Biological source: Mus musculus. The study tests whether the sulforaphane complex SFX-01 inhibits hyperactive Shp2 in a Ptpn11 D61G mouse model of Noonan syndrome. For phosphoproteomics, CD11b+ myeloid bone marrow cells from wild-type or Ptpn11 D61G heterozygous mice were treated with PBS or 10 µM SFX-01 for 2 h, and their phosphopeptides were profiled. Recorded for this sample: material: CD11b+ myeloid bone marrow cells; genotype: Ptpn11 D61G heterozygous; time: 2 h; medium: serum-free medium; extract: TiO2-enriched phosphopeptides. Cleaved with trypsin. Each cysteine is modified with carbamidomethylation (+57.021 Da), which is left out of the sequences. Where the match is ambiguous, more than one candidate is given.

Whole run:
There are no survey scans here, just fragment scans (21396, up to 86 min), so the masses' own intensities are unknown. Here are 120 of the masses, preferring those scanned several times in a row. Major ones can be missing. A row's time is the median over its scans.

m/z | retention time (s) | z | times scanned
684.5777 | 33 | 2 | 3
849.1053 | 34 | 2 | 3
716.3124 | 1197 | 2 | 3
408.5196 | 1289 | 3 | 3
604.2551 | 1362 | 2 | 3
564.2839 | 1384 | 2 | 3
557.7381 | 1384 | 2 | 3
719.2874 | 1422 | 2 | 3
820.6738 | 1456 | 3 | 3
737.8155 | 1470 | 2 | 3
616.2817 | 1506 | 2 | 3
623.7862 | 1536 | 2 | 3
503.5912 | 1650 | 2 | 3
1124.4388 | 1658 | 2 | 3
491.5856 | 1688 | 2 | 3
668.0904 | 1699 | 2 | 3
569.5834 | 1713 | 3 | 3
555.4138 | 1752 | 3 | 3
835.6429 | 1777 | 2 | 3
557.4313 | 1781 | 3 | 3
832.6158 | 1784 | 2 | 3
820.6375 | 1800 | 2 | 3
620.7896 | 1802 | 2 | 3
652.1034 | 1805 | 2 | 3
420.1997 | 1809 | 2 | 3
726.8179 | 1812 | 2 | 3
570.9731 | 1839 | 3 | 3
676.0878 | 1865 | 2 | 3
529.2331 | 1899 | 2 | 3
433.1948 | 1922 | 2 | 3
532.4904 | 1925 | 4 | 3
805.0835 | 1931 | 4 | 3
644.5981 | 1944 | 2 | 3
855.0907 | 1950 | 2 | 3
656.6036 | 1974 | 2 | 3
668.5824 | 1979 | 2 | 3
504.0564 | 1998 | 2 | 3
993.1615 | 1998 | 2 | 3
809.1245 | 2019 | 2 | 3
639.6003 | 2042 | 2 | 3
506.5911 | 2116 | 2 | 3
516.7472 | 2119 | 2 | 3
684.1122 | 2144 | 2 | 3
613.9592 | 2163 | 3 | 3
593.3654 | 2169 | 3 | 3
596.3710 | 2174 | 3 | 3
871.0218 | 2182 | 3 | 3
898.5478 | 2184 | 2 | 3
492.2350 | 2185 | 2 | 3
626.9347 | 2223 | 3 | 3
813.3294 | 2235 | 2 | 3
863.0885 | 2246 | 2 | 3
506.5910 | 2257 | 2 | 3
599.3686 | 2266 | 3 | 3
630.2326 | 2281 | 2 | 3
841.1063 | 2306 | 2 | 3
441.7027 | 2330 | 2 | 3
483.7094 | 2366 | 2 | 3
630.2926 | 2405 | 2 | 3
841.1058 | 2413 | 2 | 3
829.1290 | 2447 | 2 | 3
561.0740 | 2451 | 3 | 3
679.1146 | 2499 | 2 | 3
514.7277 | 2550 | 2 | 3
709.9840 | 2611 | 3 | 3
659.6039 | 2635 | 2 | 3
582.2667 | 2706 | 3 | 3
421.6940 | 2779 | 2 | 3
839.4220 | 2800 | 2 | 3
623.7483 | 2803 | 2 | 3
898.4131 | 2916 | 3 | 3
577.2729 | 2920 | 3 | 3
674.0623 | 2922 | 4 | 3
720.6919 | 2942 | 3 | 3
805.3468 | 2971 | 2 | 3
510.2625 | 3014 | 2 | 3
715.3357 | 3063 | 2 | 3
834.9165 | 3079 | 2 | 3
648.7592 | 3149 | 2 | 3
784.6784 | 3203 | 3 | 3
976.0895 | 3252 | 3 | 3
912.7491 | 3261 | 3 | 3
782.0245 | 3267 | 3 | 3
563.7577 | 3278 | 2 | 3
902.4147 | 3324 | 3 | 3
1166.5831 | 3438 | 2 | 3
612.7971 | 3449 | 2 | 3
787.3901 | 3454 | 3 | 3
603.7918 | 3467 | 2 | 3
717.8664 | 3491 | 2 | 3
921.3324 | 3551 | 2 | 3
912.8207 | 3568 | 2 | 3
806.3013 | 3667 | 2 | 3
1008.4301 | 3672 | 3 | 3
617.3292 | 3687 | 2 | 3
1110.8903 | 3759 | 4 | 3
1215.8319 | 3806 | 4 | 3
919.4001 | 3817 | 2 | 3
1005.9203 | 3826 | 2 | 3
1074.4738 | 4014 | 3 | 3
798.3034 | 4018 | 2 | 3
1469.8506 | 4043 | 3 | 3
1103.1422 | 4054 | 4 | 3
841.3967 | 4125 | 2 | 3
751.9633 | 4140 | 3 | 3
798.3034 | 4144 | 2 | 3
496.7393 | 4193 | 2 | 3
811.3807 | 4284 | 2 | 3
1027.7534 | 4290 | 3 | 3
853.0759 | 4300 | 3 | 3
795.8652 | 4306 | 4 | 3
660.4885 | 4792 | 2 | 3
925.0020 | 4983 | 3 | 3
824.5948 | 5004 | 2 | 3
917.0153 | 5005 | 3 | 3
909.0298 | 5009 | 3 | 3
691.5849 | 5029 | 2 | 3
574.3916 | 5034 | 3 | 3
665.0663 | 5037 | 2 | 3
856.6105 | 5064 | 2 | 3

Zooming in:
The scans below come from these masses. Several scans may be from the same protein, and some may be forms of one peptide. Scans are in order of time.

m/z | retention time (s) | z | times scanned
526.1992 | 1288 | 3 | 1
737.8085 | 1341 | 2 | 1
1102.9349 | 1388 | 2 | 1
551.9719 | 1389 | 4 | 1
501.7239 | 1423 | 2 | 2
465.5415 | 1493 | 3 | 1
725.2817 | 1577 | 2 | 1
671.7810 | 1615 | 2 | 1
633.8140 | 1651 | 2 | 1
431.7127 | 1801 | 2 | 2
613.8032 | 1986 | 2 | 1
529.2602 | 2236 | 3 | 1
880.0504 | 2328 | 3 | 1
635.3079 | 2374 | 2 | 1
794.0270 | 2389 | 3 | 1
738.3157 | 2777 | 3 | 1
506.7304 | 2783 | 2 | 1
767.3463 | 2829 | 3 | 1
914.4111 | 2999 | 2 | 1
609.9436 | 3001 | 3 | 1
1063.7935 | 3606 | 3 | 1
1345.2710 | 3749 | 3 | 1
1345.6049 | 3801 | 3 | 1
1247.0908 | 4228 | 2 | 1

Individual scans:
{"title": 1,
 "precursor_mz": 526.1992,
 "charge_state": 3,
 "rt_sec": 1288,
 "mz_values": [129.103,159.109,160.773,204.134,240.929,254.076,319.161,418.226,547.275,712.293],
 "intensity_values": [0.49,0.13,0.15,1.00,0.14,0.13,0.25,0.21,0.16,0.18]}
Peptide candidates:
1. KGTGDCS(+79.97)DEEVDGK, 65%
2. KGT(+79.97)GDCSDEEVDGK, 25%
Localization is not certain.
From: Myosin-9 (Myh9, Q8VDD5)
Identified fragments for the first candidate: 204.134 = y2+ | 129.103 = y1-H2O+ | 319.161 = y3+ | 418.226 = y4+ | 547.275 = y5+

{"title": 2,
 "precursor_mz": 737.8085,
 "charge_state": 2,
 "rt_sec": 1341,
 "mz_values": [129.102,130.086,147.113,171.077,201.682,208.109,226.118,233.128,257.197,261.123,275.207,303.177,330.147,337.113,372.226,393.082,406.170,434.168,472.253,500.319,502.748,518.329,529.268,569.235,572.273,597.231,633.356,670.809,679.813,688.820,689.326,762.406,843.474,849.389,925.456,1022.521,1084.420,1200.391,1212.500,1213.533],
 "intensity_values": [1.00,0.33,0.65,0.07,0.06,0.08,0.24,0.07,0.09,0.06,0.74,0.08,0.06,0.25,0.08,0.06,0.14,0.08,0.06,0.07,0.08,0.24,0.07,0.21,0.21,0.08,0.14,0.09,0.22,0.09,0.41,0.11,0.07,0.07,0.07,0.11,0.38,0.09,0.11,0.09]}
Peptide candidates:
1. (-17.03)-QSSS(+79.97)PYEDKDKK, 65%
2. (-17.03)-QS(+79.97)SSPYEDKDKK, 20%
3. (-17.03)-QSS(+79.97)SPYEDKDKK, 15%
Localization is not certain.
From: Serine/arginine repetitive matrix protein 2 (Srrm2, Q8BTI8)
Identified fragments for the first candidate: 129.102 = y1-H2O+ | 275.207 = y2+ | 147.113 = y1+ | 130.086 = y1-NH3+ | 518.329 = y4+ | 633.356 = y5+ | 1022.521 = y8+ | 762.406 = y6+ | 688.820 = prec-H3PO4++ | 1200.391 = b10+ | 257.197 = y2-H2O+ | 372.226 = y3-H2O+ | 502.748 = y8-H2O++ | 500.319 = y4-H2O+ | 925.456 = y7+ | 171.077 = a2+

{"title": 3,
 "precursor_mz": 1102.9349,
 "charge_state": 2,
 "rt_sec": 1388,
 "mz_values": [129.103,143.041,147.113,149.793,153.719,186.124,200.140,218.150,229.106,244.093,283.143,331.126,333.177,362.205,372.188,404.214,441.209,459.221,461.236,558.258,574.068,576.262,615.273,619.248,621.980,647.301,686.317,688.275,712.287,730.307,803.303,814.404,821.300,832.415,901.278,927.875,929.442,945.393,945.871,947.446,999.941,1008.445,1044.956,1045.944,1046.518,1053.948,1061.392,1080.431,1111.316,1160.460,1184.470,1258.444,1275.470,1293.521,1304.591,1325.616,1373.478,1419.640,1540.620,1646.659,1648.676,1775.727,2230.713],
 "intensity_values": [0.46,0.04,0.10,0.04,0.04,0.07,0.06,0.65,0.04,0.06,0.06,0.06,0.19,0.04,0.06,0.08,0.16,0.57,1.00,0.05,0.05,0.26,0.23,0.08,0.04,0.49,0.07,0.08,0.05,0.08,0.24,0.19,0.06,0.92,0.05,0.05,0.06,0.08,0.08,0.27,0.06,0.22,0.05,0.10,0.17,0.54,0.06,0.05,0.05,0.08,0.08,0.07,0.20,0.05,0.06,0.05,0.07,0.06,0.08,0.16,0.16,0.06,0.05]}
Peptide candidates:
1. KGTGDCS(+79.97)DEEVDGKADGADAK, 99%
From: Myosin-9 (Myh9, Q8VDD5)
Identified fragments: 461.236 = y5+ | 832.415 = y9+ | 218.150 = y2+ | 459.221 = b5+ | 1053.948 = prec-H3PO4++ | 647.301 = y7+ | 129.103 = y1-H2O+ | 947.446 = y10+ | 576.262 = y6+ | 803.303 = b8-H3PO4+ | 1275.470 = b12-H3PO4+ | 814.404 = y9-H2O+ | 333.177 = y3+ | 1046.518 = y11+ | 1646.659 = b16-H3PO4+ | 441.209 = b5-H2O+ | 1648.676 = y16-H3PO4+ | 147.113 = y1+ | 404.214 = y4+ | 1160.460 = b11-H3PO4+ | 619.248 = b6+ | 688.275 = b7-H3PO4+ | 1258.444 = b11+ | 186.124 = b2+ | 244.093 = int(ADG) | 372.188 = int(DGKA) | 1061.392 = b10-H3PO4+ | 1304.591 = y13+ | 929.442 = y10-H2O+ | 200.140 = y2-H2O+ | 331.126 = int(GTGD) | 558.258 = y6-H2O+ | 901.278 = b8+

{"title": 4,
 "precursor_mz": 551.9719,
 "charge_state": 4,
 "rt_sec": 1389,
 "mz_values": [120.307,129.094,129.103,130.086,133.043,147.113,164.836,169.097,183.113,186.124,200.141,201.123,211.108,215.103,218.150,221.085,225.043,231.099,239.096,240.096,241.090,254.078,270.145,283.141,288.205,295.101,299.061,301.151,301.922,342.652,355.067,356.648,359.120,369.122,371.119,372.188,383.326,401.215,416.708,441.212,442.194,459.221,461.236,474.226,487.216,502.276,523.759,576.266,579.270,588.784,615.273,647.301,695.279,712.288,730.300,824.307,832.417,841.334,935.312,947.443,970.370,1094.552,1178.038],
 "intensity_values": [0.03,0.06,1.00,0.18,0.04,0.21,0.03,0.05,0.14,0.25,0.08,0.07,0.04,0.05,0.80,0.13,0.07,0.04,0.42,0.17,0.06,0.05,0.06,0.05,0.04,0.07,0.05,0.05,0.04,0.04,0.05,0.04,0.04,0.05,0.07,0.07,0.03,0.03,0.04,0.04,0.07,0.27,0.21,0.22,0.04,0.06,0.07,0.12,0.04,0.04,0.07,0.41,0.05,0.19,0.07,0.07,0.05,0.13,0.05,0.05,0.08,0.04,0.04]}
Same neutral mass as scan 3, at another charge and at about the same time. Shared peaks include scan 3's b5+, y1+, y2+, y5+, y6+, y7+, y9+ and y10+.
Peptide candidates:
1. KGTGDCS(+79.97)DEEVDGKADGADAK, 98%
From: Myosin-9 (Myh9, Q8VDD5)
Identified fragments: 129.103 = y1-H2O+ | 218.150 = y2+ | 647.301 = y7+ | 459.221 = b5+ | 186.124 = b2+ | 474.226 = y10++ | 147.113 = y1+ | 461.236 = y5+ | 130.086 = y1-NH3+ | 576.266 = y6+ | 200.141 = y2-H2O+ | 523.759 = y11++ | 442.194 = b5-NH3+ | 372.188 = int(DGKA) | 201.123 = y2-NH3+ | 270.145 = b3-NH3+ | 947.443 = y10+ | 215.103 = int(VD) | 832.417 = y9+ | 169.097 = b2-NH3+ | 301.151 = int(DGK) | 133.043 = C(cam) immonium | 416.708 = y9++ | 359.120 = int(DGAD) | 441.212 = b5-H2O+

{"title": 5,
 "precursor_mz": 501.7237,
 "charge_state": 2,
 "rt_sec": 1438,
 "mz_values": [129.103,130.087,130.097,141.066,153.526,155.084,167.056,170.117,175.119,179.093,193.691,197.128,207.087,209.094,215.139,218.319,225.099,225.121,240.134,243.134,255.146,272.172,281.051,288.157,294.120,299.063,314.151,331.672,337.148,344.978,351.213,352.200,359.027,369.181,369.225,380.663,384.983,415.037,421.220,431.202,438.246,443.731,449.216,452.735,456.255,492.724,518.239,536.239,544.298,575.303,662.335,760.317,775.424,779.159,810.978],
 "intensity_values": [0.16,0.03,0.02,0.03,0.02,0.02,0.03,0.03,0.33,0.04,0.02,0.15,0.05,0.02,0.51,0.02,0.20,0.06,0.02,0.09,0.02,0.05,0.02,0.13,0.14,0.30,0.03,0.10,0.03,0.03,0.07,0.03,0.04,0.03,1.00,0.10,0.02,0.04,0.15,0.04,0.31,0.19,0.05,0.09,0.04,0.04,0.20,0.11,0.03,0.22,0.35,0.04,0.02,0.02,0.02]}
Peptide candidates:
1. ELSHS(+79.97)PPR, 99%
From: Serine/arginine repetitive matrix protein 2 (Srrm2, Q8BTI8)
Identified fragments: 369.225 = y3+ | 215.139 = a2+ | 662.335 = y6-H3PO4+ | 175.119 = y1+ | 438.246 = y4-H3PO4+ | 575.303 = y5-H3PO4+ | 225.099 = int(SH) | 288.157 = y5-H3PO4++ | 380.663 = y6++ | 331.672 = y6-H3PO4++ | 243.134 = b2+ | 452.735 = prec-H3PO4++ | 351.213 = y3-H2O+ | 225.121 = b2-H2O+ | 449.216 = b4-H2O+ | 272.172 = y2+ | 207.087 = int(SH-H2O) | 492.724 = prec-H2O++ | 760.317 = y6+ | 337.148 = y5++ | 352.200 = y3-NH3+ | 775.424 = y7-H3PO4+ | 255.146 = y2-NH3+

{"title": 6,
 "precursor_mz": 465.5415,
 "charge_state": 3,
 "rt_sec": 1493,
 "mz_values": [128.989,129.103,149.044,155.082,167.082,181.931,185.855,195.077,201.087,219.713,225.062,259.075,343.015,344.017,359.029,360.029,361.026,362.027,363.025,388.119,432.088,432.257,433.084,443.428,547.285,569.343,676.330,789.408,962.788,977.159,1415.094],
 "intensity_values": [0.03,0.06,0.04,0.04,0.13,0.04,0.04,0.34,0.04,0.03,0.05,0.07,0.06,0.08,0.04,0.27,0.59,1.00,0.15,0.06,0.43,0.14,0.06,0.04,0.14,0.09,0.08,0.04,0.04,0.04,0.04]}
Peptide candidates:
1. EM(+15.99)EAELEDERK, 90%
From: Myosin-9 (Myh9, Q8VDD5)
Identified fragments: 432.257 = y3+ | 547.285 = y4+ | 676.330 = y5+ | 259.075 = b2-H2O+ | 129.103 = y1-H2O+ | 388.119 = b3-H2O+ | 789.408 = y6+

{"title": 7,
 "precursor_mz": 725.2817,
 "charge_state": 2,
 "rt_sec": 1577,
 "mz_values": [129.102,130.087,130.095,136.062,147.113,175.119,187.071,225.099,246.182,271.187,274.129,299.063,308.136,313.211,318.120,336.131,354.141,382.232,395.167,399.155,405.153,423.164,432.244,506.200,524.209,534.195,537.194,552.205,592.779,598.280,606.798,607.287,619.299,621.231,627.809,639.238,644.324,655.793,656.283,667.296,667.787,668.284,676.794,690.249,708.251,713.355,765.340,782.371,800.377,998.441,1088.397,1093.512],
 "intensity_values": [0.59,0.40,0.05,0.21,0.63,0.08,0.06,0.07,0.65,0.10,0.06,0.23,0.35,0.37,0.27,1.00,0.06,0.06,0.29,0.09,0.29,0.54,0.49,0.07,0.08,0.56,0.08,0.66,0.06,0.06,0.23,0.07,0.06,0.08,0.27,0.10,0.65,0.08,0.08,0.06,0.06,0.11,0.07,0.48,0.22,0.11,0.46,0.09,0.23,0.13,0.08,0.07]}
Peptide candidates:
1. (-17.03)-QSHSESS(+79.97)PDGEVK, 95%
From: Serine/arginine repetitive matrix protein 2 (Srrm2, Q8BTI8)
Identified fragments: 336.131 = b3+ | 552.205 = b5+ | 644.324 = y6+ | 246.182 = y2+ | 147.113 = y1+ | 129.102 = y1-H2O+ | 534.195 = b5-H2O+ | 423.164 = b4+ | 432.244 = y4+ | 130.087 = y1-NH3+ | 308.136 = a3+ | 395.167 = a4+ | 405.153 = b4-H2O+ | 318.120 = b3-H2O+ | 800.377 = y8-H3PO4+ | 713.355 = y7-H3PO4+ | 639.238 = b6+ | 399.155 = int(PDGE) | 524.209 = a5+ | 621.231 = b6-H2O+ | 225.099 = int(SH) | 354.141 = int(HSE) | 187.071 = int(GE)

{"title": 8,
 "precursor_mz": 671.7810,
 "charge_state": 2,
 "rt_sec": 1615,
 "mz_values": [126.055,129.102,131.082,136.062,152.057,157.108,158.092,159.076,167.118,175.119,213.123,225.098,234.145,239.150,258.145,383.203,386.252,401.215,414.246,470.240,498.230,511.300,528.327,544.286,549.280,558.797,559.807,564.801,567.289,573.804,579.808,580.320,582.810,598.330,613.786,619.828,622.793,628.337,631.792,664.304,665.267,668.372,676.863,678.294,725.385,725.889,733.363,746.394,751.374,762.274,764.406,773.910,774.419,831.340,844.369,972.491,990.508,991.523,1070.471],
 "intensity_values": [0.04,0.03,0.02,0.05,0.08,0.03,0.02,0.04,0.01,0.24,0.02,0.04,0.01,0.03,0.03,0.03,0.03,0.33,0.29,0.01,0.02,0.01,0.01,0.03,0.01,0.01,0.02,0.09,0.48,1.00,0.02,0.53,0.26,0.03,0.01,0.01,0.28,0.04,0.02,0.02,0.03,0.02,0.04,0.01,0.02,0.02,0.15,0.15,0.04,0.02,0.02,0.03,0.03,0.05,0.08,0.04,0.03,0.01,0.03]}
Peptide candidates:
1. SAVRPS(+79.97)PS(+79.97)PER, 99%
From: Serine/arginine repetitive matrix protein 2 (Srrm2, Q8BTI8)
Identified fragments: 580.320 = b6-H3PO4+ | 567.289 = y5-H3PO4+ | 401.215 = y3+ | 414.246 = b4+ | 622.793 = prec-H3PO4++ | 175.119 = y1+ | 844.369 = b8-H3PO4+ | 831.340 = y7-H3PO4+ | 159.076 = b2+ | 258.145 = b3+ | 386.252 = a4+ | 665.267 = y5+ | 1070.471 = b10-H3PO4+ | 383.203 = y3-H2O+ | 157.108 = y1-H2O+ | 131.082 = a2+ | 158.092 = y1-NH3+ | 470.240 = y4-H3PO4+ | 678.294 = b6+ | 511.300 = b5+

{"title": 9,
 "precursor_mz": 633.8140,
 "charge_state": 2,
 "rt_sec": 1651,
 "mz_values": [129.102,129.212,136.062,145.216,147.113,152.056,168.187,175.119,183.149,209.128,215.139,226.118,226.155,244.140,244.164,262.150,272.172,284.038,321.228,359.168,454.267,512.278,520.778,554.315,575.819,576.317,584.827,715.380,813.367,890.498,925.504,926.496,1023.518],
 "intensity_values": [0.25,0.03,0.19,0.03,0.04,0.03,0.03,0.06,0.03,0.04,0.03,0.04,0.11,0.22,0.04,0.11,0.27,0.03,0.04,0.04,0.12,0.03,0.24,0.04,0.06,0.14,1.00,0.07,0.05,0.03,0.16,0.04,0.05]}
Peptide candidates:
1. KPIDSLRDS(+79.97)R, 85%
2. KPIDS(+79.97)LRDSR, 10%
Localization is not certain.
From: Serine/arginine repetitive matrix protein 2 (Srrm2, Q8BTI8)
Identified fragments for the first candidate: 584.827 = prec-H3PO4++ | 520.778 = y9-H3PO4++ | 244.140 = y2-H3PO4+ | 925.504 = b8+ | 454.267 = b4+ | 262.150 = b5-H2O++ | 226.155 = b2+ | 715.380 = y6-H3PO4+ | 175.119 = y1+ | 813.367 = y6+ | 321.228 = b3-H2O+ | 359.168 = y3-H3PO4+ | 209.128 = b2-NH3+

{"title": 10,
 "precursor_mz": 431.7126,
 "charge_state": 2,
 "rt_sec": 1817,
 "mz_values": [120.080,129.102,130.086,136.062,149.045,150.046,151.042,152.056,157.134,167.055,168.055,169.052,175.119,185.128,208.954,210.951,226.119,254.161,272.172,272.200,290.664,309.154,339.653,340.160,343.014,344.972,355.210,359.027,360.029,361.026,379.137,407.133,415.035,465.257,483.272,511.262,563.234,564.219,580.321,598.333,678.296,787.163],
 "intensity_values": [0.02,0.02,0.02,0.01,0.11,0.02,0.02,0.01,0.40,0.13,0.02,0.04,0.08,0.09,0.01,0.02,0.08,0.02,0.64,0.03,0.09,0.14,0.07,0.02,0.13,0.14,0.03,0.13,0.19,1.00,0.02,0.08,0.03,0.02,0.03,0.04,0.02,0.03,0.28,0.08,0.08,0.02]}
Peptide candidates:
1. ALPQT(+79.97)PR, 99%
From: Serine/arginine repetitive matrix protein 2 (Srrm2, Q8BTI8)
Identified fragments: 272.172 = y2+ | 157.134 = a2+ | 580.321 = y5-H3PO4+ | 185.128 = b2+ | 290.664 = y5-H3PO4++ | 678.296 = y5+ | 407.133 = int(PQT(+79.97)) | 175.119 = y1+ | 226.119 = int(PQ) | 339.653 = y5++ | 355.210 = y3-H3PO4+ | 483.272 = y4-H3PO4+ | 564.219 = y4-NH3+ | 254.161 = y2-H2O+ | 563.234 = y4-H2O+

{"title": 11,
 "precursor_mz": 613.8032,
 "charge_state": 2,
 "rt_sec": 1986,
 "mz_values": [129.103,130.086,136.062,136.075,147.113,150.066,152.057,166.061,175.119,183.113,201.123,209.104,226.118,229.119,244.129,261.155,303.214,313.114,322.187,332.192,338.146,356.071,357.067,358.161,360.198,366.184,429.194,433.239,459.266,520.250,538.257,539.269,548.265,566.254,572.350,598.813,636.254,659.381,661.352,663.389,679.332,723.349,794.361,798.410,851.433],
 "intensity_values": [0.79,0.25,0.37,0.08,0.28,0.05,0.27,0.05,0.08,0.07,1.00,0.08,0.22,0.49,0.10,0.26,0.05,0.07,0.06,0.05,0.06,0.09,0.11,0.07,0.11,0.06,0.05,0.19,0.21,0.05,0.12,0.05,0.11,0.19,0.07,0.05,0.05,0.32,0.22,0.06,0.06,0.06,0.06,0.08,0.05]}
Peptide candidates:
1. DLEAHIDTANK, 99%
From: Myosin-9 (Myh9, Q8VDD5)
Identified fragments: 201.123 = a2+ | 129.103 = y1-H2O+ | 229.119 = b2+ | 147.113 = y1+ | 261.155 = y2+ | 130.086 = y1-NH3+ | 661.352 = y6+ | 566.254 = b5+ | 433.239 = y4+ | 538.257 = a5+ | 548.265 = y5+ | 244.129 = y2-NH3+ | 209.104 = int(AH) | 798.410 = y7+ | 358.161 = b3+ | 794.361 = b7+ | 679.332 = b6+ | 338.146 = int(EAH) | 322.187 = int(AHI) | 332.192 = y3+ | 851.433 = y8-H2O+ | 429.194 = b4+

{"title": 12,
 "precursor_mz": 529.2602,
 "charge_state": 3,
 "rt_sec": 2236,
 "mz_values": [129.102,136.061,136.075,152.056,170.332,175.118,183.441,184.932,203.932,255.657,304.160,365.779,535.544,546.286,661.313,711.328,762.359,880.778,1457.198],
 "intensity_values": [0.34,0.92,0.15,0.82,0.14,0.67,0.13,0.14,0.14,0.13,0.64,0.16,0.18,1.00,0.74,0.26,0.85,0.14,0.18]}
Peptide candidates:
1. NKHEAMITDLEER, 98%
From: Myosin-9 (Myh9, Q8VDD5)
Identified fragments: 546.286 = y4+ | 762.359 = y6+ | 661.313 = y5+ | 175.118 = y1+ | 304.160 = y2+ | 711.328 = b6+

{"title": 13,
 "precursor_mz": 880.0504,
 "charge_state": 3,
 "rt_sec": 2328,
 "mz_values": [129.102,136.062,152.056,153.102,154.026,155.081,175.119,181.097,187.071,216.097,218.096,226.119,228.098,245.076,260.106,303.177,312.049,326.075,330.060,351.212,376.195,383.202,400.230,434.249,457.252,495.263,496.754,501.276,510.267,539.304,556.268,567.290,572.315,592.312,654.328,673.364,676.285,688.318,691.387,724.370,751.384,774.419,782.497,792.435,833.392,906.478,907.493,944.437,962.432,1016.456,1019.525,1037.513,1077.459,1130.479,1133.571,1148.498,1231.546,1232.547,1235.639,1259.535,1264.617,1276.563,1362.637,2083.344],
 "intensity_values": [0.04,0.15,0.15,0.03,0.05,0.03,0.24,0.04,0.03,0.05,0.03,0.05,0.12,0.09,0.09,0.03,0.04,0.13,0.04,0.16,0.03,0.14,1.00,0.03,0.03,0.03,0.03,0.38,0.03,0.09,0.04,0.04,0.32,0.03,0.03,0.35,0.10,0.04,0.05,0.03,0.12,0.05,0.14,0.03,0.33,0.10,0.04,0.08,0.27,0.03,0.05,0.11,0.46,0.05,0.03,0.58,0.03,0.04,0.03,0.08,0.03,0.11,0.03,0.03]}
Peptide candidates:
1. SGT(+79.97)PPRPGSVTNMQADECTATPQR, 85%
2. S(+79.97)GTPPRPGSVTNMQADECTATPQR, 10%
Localization is not certain.
From: Serine/arginine repetitive matrix protein 2 (Srrm2, Q8BTI8)
Identified fragments for the first candidate: 400.230 = y3+ | 1148.498 = y10+ | 1077.459 = y9+ | 501.276 = y4+ | 673.364 = y6+ | 833.392 = y7+ | 572.315 = y5+ | 962.432 = y8+ | 175.119 = y1+ | 351.212 = int(PPR) | 383.202 = y3-NH3+ | 326.075 = b3+ | 228.098 = b3-H3PO4+ | 1276.563 = y11+ | 676.285 = b6+ | 260.106 = int(MQ) | 245.076 = int(DE) | 1259.535 = y11-NH3+ | 1130.479 = y10-H2O+ | 216.097 = int(TN) | 1019.525 = b11-H3PO4+ | 226.119 = int(PQ) | 567.290 = b12-H3PO4++ | 1232.547 = b12+ isotope | 556.268 = int(PGSVTN) | 1231.546 = b12+ | 510.267 = b11-H3PO4++ | 1016.456 = b10+ | 1264.617 = b13-H3PO4+ | 1133.571 = b12-H3PO4+ | 187.071 = int(AD) | 155.081 = int(PG) | 303.177 = y2+

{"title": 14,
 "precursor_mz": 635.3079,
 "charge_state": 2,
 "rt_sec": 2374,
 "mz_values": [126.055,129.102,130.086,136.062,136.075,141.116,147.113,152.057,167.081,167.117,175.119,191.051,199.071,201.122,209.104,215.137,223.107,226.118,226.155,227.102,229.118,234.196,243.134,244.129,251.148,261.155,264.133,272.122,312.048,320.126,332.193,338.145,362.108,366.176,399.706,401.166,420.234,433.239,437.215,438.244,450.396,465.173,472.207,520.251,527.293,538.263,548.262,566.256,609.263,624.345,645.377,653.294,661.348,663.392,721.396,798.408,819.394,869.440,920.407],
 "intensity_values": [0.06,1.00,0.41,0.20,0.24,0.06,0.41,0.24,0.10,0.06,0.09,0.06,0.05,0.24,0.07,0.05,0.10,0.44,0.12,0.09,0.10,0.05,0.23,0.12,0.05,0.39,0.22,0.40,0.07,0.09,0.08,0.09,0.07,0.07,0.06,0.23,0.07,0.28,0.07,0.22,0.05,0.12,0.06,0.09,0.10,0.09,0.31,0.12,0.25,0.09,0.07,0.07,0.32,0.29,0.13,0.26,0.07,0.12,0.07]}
Against scan 11, this peptide measures about 43.01 Da heavier. Recurring here: scan 11's y1+, y2+, y3+, y4+, y5+, y6+ and y7+. Moved by the same mass: that scan's b2+ to 272.122, b3+ to 401.166, b4+ to 472.207, b5+ to 609.263.
Peptide candidates:
1. (+43.01)-DLEAHIDTANK, 85%
2. another sequence or form, 15%
From: Myosin-9 (Myh9, Q8VDD5)
Identified fragments: 129.102 = y1-H2O+ | 130.086 = y1-NH3+ | 147.113 = y1+ | 272.122 = b2+ | 261.155 = y2+ | 661.348 = y6+ | 548.262 = y5+ | 433.239 = y4+ | 798.408 = y7+ | 609.263 = b5+ | 401.166 = b3+ | 869.440 = y8+ | 244.129 = a2+ | 338.145 = int(EAH) | 332.193 = y3+ | 920.407 = b8-H2O+ | 366.176 = int(HID) | 437.215 = int(AHID) | 472.207 = b4+ | 399.706 = y7++

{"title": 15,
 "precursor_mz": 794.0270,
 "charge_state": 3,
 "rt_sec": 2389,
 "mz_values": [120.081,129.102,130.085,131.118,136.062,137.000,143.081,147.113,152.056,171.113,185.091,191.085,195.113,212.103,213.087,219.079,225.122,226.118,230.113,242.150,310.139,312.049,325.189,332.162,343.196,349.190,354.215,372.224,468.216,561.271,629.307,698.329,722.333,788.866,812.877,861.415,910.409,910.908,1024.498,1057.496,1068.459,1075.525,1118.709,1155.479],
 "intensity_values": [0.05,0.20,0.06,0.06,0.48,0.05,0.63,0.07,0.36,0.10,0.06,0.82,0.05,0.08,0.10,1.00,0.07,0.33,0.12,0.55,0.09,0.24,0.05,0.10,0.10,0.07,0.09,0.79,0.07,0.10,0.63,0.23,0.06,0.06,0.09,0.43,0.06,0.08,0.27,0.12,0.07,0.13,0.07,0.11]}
Peptide candidates:
1. SMLQTPPDQNLSGSKS(+79.97)PCPQK, 95%
From: Serine/arginine repetitive matrix protein 2 (Srrm2, Q8BTI8)
Identified fragments: 219.079 = b2+ | 191.085 = a2+ | 372.224 = y3+ | 629.307 = y5+ | 242.150 = int(LQ) | 861.415 = y16-H3PO4++ | 226.118 = int(PQ) | 698.329 = y6-H3PO4+ | 129.102 = y1-H2O+ | 1057.496 = y10-H3PO4+ | 230.113 = int(QT) | 1155.479 = y10+ | 561.271 = b5+ | 213.087 = int(PD) | 343.196 = int(LQT) | 332.162 = b3+ | 354.215 = y3-H2O+ | 310.139 = int(PPD) | 212.103 = int(QT-H2O) | 910.908 = y16++ isotope | 1068.459 = y9+ | 147.113 = y1+ | 185.091 = int(PD-CO) | 910.409 = y16++ | 130.085 = y1-NH3+ | 325.189 = int(LQT-H2O) | 195.113 = int(PP)

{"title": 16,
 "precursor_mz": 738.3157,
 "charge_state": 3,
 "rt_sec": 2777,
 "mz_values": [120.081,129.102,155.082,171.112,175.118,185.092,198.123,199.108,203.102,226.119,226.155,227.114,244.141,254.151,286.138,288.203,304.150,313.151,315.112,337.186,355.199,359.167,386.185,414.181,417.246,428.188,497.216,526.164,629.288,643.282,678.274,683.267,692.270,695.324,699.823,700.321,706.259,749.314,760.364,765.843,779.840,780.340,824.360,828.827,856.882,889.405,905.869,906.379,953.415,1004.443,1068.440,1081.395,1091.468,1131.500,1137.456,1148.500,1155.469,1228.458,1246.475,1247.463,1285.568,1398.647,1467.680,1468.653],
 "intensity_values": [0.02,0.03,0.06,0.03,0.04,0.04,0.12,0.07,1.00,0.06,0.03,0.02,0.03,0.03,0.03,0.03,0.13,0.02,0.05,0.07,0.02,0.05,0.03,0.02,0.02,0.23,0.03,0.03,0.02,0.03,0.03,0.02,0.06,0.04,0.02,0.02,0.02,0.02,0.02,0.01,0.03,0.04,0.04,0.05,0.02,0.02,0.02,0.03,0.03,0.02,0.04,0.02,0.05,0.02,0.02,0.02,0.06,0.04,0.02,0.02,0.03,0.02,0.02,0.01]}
Peptide candidates:
1. SRDS(+79.97)PTGSSGSFHLCPGVTPS, 98%
From: Serine/arginine repetitive matrix protein 2 (Srrm2, Q8BTI8)
Identified fragments: 203.102 = y2+ | 428.188 = b4-H3PO4+ | 304.150 = y3+ | 199.108 = int(PT) | 155.082 = int(PG) | 692.270 = b13++ | 315.112 = int(CPG) | 828.827 = b15++ | 359.167 = b3+ | 185.092 = y2-H2O+ | 780.340 = b15-H3PO4++ isotope | 1228.458 = b12-H2O+ | 171.112 = int(PT-CO) | 526.164 = b4+ | 779.840 = b15-H3PO4++ | 643.282 = b13-H3PO4++ | 244.141 = b2+ | 254.151 = int(PGV) | 286.138 = y3-H2O+ | 706.259 = b6-H2O+ | 355.199 = int(PGVT) | 1148.500 = b12-H3PO4+ | 1398.647 = b14-H3PO4+ | 227.114 = b2-NH3+ | 905.869 = b17++ | 120.081 = F immonium | 1246.475 = b12+ | 700.321 = b14-H3PO4++ isotope | 414.181 = int(CPGV) | 1081.395 = b11-H2O+ | 699.823 = b14-H3PO4++ | 683.267 = b13-H2O++ | 856.882 = b17-H3PO4++

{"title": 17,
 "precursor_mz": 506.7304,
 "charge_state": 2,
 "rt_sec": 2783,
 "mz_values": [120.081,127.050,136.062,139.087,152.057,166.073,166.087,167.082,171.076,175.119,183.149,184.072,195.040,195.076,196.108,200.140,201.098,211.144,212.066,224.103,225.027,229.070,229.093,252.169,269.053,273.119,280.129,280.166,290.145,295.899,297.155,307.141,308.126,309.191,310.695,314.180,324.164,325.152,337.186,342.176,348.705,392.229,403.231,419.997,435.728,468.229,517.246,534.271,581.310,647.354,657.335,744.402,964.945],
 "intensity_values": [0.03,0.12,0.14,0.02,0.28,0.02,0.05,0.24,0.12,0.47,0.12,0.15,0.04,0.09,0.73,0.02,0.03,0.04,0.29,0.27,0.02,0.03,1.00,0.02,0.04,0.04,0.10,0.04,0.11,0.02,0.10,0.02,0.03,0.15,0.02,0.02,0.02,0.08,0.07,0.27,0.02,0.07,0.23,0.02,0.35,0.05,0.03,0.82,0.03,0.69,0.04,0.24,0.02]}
Peptide candidates:
1. TS(+79.97)PLMLDR, 85%
2. T(+79.97)SPLMLDR, 15%
Localization is not certain.
From: Serine/arginine repetitive matrix protein 2 (Srrm2, Q8BTI8)
Identified fragments for the first candidate: 534.271 = y4+ | 647.354 = y5+ | 175.119 = y1+ | 744.402 = y6+ | 403.231 = y3+ | 171.076 = b2-H3PO4+ | 290.145 = y2+ | 269.053 = b2+ | 273.119 = y2-NH3+ | 517.246 = y4-NH3+

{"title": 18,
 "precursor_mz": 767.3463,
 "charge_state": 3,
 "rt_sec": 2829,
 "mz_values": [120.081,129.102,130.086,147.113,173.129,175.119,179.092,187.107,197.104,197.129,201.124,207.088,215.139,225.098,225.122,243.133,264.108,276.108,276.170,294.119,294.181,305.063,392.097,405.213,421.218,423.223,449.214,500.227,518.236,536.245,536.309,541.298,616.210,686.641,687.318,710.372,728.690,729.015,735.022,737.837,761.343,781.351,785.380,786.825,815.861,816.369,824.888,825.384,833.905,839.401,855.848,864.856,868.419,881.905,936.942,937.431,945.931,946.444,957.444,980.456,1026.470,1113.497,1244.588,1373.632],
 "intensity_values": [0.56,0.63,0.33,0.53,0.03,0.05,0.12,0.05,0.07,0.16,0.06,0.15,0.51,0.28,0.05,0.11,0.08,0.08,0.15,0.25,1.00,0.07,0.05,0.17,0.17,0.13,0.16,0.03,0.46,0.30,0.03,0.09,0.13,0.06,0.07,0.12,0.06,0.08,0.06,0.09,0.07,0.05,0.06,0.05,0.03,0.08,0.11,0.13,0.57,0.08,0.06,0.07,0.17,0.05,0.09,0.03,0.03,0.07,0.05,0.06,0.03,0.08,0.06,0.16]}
Peptide candidates:
1. ELSHS(+79.97)PPRENSFESSLEFK, 99%
From: Serine/arginine repetitive matrix protein 2 (Srrm2, Q8BTI8)
Identified fragments: 294.181 = y2+ | 129.102 = y1-H2O+ | 833.905 = y14++ | 120.081 = F immonium | 147.113 = y1+ | 215.139 = a2+ | 130.086 = y1-NH3+ | 536.245 = b5-H3PO4+ | 225.098 = int(SH) | 868.419 = y15-H3PO4++ | 405.213 = y3-H2O+ | 449.214 = b4-H2O+ | 276.170 = y2-H2O+ | 207.088 = int(SH-H2O) | 423.223 = y3+ | 616.210 = b5-H2O+ | 710.372 = y6+ | 243.133 = b2+ | 936.942 = y16-H3PO4++ | 197.104 = int(SH-CO) | 305.063 = int(HS(+79.97)) | 761.343 = prec-H2O+++ | 980.456 = y17-H3PO4++ | 785.380 = y13++ | 686.641 = y17+++ | 201.124 = int(LS) | 225.122 = b2-H2O+ | 392.097 = int(SHS(+79.97)) | 786.825 = b13-H2O++ | 173.129 = int(LS-CO) | 536.309 = y4+

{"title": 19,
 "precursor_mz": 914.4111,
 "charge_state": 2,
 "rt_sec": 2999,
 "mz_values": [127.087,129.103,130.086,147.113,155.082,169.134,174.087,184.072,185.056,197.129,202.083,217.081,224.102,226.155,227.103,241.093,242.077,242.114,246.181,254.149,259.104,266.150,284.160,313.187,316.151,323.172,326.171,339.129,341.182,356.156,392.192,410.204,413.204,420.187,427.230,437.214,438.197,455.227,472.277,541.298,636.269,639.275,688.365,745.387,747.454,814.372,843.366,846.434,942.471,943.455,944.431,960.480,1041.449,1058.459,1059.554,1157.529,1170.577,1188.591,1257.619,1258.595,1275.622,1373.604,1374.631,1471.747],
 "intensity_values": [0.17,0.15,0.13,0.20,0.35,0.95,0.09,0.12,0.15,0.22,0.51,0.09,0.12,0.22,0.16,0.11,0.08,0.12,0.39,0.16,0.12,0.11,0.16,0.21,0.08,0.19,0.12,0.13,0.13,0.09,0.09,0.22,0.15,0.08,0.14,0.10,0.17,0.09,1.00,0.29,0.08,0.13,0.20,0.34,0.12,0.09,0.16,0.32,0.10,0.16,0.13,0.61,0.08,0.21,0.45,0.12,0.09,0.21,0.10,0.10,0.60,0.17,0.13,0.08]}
Peptide candidates:
1. NSGPVSEVNTGFS(+79.97)PEVK, 99%
From: Serine/arginine repetitive matrix protein 2 (Srrm2, Q8BTI8)
Identified fragments: 472.277 = y4+ | 169.134 = int(PV-CO) | 960.480 = y9-H3PO4+ | 1275.622 = y12-H3PO4+ | 202.083 = b2+ | 1059.554 = y10-H3PO4+ | 246.181 = y2+ | 155.082 = int(GP) | 745.387 = y7-H3PO4+ | 846.434 = y8-H3PO4+ | 541.298 = y5-H3PO4+ | 197.129 = int(PV) | 1058.459 = y9+ | 1188.591 = y11-H3PO4+ | 147.113 = y1+ | 688.365 = y6-H3PO4+ | 127.087 = int(GP-CO) | 438.197 = b5-NH3+ | 1373.604 = y12+ | 284.160 = int(PVS) | 254.149 = int(GPV) | 227.103 = int(PE) | 843.366 = y7+ | 185.056 = b2-NH3+ | 413.204 = int(PVSE) | 129.103 = y1-H2O+ | 427.230 = a5+ | 639.275 = y5+ | 339.129 = b4-NH3+ | 341.182 = int(SGPV) | 130.086 = y1-NH3+ | 259.104 = b3+ | 1157.529 = y10+ | 184.072 = b2-H2O+ | 224.102 = int(SGP-H2O) | 326.171 = int(PEV) | 242.114 = int(SGP) | 241.093 = b3-H2O+ | 266.150 = int(PVS-H2O) | 437.214 = b5-H2O+ | 356.156 = b4+ | 455.227 = b5+ | 217.081 = int(SE) | 174.087 = a2+ | 1471.747 = y14-H3PO4+ | 316.151 = int(VSE) | 420.187 = int(NTGF) | 242.077 = b3-NH3+

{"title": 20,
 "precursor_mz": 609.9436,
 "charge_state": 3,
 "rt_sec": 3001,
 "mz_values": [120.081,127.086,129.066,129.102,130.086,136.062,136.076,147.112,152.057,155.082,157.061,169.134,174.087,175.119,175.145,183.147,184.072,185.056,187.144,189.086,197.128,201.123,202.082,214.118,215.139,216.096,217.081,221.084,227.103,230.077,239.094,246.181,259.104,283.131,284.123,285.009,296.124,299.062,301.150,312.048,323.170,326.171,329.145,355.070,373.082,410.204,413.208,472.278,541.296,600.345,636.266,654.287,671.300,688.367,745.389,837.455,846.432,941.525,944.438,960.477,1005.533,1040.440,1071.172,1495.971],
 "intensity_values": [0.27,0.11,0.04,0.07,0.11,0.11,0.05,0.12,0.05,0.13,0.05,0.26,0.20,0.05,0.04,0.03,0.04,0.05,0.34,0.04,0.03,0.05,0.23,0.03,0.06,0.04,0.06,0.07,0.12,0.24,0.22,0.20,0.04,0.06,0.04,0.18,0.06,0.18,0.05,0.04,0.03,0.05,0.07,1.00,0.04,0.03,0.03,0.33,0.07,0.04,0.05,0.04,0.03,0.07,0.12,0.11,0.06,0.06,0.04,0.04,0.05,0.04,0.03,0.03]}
Same neutral mass as scan 19, at another charge and at about the same time. Shared peaks include that scan's b2+, b3+, y1+, y2+ and y4+.
Peptide candidates:
1. NSGPVSEVNTGFS(+79.97)PEVK, 99%
From: Serine/arginine repetitive matrix protein 2 (Srrm2, Q8BTI8)
Identified fragments: 472.278 = y4+ | 120.081 = F immonium | 202.082 = b2+ | 246.181 = y2+ | 174.087 = a2+ | 745.389 = y7-H3PO4+ | 147.112 = y1+ | 130.086 = y1-NH3+ | 129.102 = y1-H2O+ | 688.367 = y6-H3PO4+ | 541.296 = y5-H3PO4+ | 846.432 = y8-H3PO4+ | 326.171 = int(PEV) | 185.056 = b2-NH3+ | 960.477 = y9-H3PO4+ | 1040.440 = y9-H2O+ | 184.072 = b2-H2O+ | 259.104 = b3+ | 671.300 = b7+

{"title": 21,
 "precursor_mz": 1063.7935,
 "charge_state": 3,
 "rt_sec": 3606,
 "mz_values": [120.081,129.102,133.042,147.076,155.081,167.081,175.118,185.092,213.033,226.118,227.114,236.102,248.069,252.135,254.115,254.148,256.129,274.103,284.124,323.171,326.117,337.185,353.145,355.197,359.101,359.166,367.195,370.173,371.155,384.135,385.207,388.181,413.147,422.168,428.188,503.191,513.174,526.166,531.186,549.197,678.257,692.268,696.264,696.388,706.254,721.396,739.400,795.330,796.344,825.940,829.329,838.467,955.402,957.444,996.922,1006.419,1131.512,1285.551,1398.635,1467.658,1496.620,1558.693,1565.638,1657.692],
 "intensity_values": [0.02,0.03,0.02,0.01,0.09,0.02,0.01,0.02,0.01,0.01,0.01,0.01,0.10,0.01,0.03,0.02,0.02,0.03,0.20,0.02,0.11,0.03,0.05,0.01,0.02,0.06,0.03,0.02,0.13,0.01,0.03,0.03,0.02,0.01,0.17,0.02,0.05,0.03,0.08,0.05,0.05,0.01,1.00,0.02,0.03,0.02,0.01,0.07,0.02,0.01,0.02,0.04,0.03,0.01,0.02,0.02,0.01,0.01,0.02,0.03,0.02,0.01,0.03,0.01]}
Relative to scan 16, the neutral mass is about 976.43 Da heavier. Shared peaks include scan 16's b3+, b4+ and b13++.
Peptide candidates:
1. SRDS(+79.97)PTGSSGSFHLCPGVTPSSIVPGESCF, 85%
2. another sequence or form, 15%
From: Serine/arginine repetitive matrix protein 2 (Srrm2, Q8BTI8)
Identified fragments: 696.264 = y6+ | 284.124 = int(PGE) | 428.188 = b4-H3PO4+ | 371.155 = int(PGES) | 326.117 = y2+ | 248.069 = int(SC) | 155.081 = int(PG) | 531.186 = int(PGESC) | 795.330 = y7+ | 359.166 = b3+ | 678.257 = y6-H2O+ | 274.103 = int(GES) | 526.166 = b4+ | 955.402 = b18++ | 706.254 = b6-H2O+ | 385.207 = int(VTPS) | 254.148 = int(PGV) | 120.081 = F immonium | 1496.620 = b14+ | 413.147 = y3+ | 133.042 = C(cam) immonium | 996.922 = b19-H2O++ | 167.081 = int(PS-H2O) | 1398.635 = b14-H3PO4+ | 185.092 = int(PS) | 256.129 = int(PTG) | 1558.693 = b15-H3PO4+ | 227.114 = b2-NH3+ | 355.197 = int(PGVT) | 692.268 = b13++ | 1285.551 = b13-H3PO4+

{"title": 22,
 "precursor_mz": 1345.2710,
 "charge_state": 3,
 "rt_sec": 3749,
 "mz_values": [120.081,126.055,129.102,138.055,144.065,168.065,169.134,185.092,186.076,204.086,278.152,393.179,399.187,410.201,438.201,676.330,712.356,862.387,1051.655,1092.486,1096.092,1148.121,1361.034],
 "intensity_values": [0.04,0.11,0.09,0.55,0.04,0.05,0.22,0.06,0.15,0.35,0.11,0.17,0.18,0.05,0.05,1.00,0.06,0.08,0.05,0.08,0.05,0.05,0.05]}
Peptide candidates:
1. NSGPVSEVNTGFS(+79.97)PEVKEELNGSFLNQTEADPSVDMK at M+1, 30%
2. NSGPVSEVNTGFSPEVKEELNGS(+79.97)FLNQTEADPSVDMK at M+1, 5%
3. NSGPVS(+79.97)EVNTGFSPEVKEELNGSFLNQTEADPSVDMK at M+1, 5%
4. NS(+79.97)GPVSEVNTGFSPEVKEELN(+0.98)GSFLNQTEADPSVDMK, 5%
5. another sequence or form, 55%
From: Serine/arginine repetitive matrix protein 2 (Srrm2, Q8BTI8), if the peptide is right
Identified fragments for the first candidate: 676.330 = y6+ | 399.187 = int(DPSV) | 393.179 = y3+ | 278.152 = y2+ | 129.102 = y1-H2O+ | 1092.486 = y10+ | 862.387 = y8+ | 185.092 = int(PS) | 438.201 = b5-NH3+ | 120.081 = F immonium

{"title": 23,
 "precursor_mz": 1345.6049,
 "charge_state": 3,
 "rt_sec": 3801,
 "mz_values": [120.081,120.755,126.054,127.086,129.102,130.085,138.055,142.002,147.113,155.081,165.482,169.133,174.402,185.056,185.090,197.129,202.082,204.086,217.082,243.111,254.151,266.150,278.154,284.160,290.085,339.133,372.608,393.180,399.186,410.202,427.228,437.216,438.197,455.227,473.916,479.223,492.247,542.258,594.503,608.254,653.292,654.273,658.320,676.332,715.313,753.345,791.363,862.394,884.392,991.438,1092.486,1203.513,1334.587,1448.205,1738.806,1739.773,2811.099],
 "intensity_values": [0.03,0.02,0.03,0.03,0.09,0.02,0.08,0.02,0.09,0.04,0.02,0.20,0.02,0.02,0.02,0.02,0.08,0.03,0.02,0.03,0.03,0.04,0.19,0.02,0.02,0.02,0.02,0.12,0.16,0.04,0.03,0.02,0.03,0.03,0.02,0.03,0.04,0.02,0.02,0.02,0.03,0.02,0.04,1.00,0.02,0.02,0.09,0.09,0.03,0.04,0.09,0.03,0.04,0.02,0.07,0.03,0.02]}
Peptide candidates:
1. NSGPVSEVNTGFS(+79.97)PEVKEELNGSFLNQTEADPSVDMK at M+2, 60%
2. NSGPVSEVNT(+79.97)GFSPEVKEELN(+0.98)GSFLNQTEADPSVDMK at M+1, 20%
3. NSGPVSEVNT(+79.97)GFSPEVKEELNGSFLNQTEADPSVDMK at M+2, 5%
4. another sequence or form, 15%
From: Serine/arginine repetitive matrix protein 2 (Srrm2, Q8BTI8)
Identified fragments for the first candidate: 676.332 = y6+ | 169.133 = int(PV-CO) | 278.154 = y2+ | 399.186 = int(DPSV) | 393.180 = y3+ | 1092.486 = y10+ | 129.102 = y1-H2O+ | 147.113 = y1+ | 791.363 = y7+ | 862.394 = y8+ | 202.082 = b2+ | 1738.806 = y16+ | 1334.587 = y12+ | 155.081 = int(GP) | 266.150 = int(PVS-H2O) | 991.438 = y9+ | 492.247 = y4+ | 658.320 = y6-H2O+ | 438.197 = b5-NH3+ | 427.228 = a5+ | 455.227 = b5+ | 254.151 = int(GPV) | 1203.513 = y11-NH3+ | 243.111 = int(NQ) | 653.292 = b7-H2O+ | 127.086 = int(GP-CO) | 120.081 = F immonium | 217.082 = int(SE) | 654.273 = b7-NH3+ | 185.056 = b2-NH3+ | 197.129 = int(PV) | 753.345 = b8-NH3+ | 339.133 = b4-NH3+ | 284.160 = int(PVS) | 437.216 = b5-H2O+ | 185.090 = int(PS) | 542.258 = b6+ | 130.085 = y1-NH3+

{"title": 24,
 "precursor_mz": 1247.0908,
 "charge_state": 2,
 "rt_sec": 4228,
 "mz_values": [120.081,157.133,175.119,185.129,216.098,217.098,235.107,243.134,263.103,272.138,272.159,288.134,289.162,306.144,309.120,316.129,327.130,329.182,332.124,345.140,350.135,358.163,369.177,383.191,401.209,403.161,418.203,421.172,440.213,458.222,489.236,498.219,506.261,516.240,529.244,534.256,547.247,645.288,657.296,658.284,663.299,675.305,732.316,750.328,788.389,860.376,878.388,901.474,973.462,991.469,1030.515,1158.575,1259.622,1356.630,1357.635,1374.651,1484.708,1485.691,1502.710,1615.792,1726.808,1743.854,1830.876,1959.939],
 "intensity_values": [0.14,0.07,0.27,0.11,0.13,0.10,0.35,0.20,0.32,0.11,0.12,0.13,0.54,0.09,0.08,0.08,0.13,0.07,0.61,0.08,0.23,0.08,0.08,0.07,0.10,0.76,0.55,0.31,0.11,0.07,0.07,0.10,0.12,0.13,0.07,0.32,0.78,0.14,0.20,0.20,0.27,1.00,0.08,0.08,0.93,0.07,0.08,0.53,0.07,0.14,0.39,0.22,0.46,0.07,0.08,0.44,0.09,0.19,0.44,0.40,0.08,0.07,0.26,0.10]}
Peptide candidates:
1. DFSALESQLQDTQELLQEENR, 99%
From: Myosin-9 (Myh9, Q8VDD5)
Identified fragments: 675.305 = y5+ | 788.389 = y6+ | 547.247 = y4+ | 403.161 = b4-H2O+ | 332.124 = b3-H2O+ | 418.203 = y3+ | 289.162 = y2+ | 901.474 = y7+ | 1259.622 = y10+ | 1374.651 = y11+ | 1502.710 = y12+ | 1615.792 = y13+ | 1030.515 = y8+ | 235.107 = a2+ | 534.256 = b5+ | 263.103 = b2+ | 421.172 = b4+ | 663.299 = b6+ | 175.119 = y1+ | 1830.876 = y15+ | 350.135 = b3+ | 1158.575 = y9+ | 657.296 = y5-H2O+ | 658.284 = y5-NH3+ | 243.134 = int(LE) | 1485.691 = y12-NH3+ | 645.288 = b6-H2O+ | 991.469 = b9+ | 120.081 = F immonium | 216.098 = int(SQ) | 516.240 = b5-H2O+ | 288.134 = int(FSA-H2O) | 327.130 = int(ESQ-H2O) | 506.261 = a5+ | 272.159 = int(SAL) | 185.129 = int(AL) | 272.138 = y2-NH3+ | 1959.939 = y16+ | 1484.708 = y12-H2O+ | 306.144 = int(FSA) | 345.140 = int(ESQ) | 750.328 = b7+ | 878.388 = b8+ | 732.316 = b7-H2O+ | 1357.635 = y11-NH3+ | 1743.854 = y14+ | 458.222 = int(LESQ) | 1356.630 = y11-H2O+ | 329.182 = int(SQL) | 860.376 = b8-H2O+ | 973.462 = b9-H2O+ | 157.133 = int(AL-CO)

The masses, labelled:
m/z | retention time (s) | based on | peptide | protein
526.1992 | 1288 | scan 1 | KGTGDCS(+79.97)DEEVDGK (site uncertain) | Myh9
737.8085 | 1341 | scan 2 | (-17.03)-QSSS(+79.97)PYEDKDKK (site uncertain) | Srrm2
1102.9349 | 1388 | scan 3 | KGTGDCS(+79.97)DEEVDGKADGADAK | Myh9
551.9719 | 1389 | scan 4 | KGTGDCS(+79.97)DEEVDGKADGADAK | Myh9
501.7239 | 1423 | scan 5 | ELSHS(+79.97)PPR | Srrm2
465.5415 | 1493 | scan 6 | EM(+15.99)EAELEDERK | Myh9
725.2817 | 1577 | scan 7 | (-17.03)-QSHSESS(+79.97)PDGEVK | Srrm2
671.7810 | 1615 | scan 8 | SAVRPS(+79.97)PS(+79.97)PER | Srrm2
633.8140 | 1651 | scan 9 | KPIDSLRDS(+79.97)R (site uncertain) | Srrm2
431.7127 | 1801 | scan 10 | ALPQT(+79.97)PR | Srrm2
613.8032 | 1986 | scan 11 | DLEAHIDTANK | Myh9
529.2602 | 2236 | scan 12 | NKHEAMITDLEER | Myh9
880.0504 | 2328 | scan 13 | SGT(+79.97)PPRPGSVTNMQADECTATPQR (site uncertain) | Srrm2
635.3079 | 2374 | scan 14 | (+43.01)-DLEAHIDTANK | Myh9
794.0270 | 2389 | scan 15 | SMLQTPPDQNLSGSKS(+79.97)PCPQK | Srrm2
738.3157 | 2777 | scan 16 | SRDS(+79.97)PTGSSGSFHLCPGVTPS | Srrm2
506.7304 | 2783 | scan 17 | TS(+79.97)PLMLDR (site uncertain) | Srrm2
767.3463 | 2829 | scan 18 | ELSHS(+79.97)PPRENSFESSLEFK | Srrm2
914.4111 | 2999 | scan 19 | NSGPVSEVNTGFS(+79.97)PEVK | Srrm2
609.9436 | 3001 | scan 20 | NSGPVSEVNTGFS(+79.97)PEVK | Srrm2
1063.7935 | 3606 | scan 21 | SRDS(+79.97)PTGSSGSFHLCPGVTPSSIVPGESCF | Srrm2
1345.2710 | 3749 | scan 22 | NSGPVSEVNTGFS(+79.97)PEVKEELNGSFLNQTEADPSVDMK at M+1 (only a guess) | Srrm2, if the peptide is right
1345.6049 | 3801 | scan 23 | NSGPVSEVNTGFS(+79.97)PEVKEELNGSFLNQTEADPSVDMK at M+2 (modification uncertain) | Srrm2
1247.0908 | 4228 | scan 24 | DFSALESQLQDTQELLQEENR | Myh9

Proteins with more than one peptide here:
- Scans 1, 3, 4, 6, 11, 12, 14 and 24: 6 peptides of Myosin-9 (Myh9, Q8VDD5). These scans cover residues 1023-1035, 1302-1322, 1593-1603, 1621-1631 and 1937-1957 of its 1960 residues.
- Scans 2, 5, 7, 8, 9, 10, 13, 15, 16, 17, 18, 19, 20, 21 and 23: 14 peptides of Serine/arginine repetitive matrix protein 2 (Srrm2, Q8BTI8). These scans cover residues 330-341, 344-354, 821-857, 969-1019, 1274-1329, 1444-1450, 2350-2357 and 2634-2643 of its 2703 residues. Scan 22 may belong here too.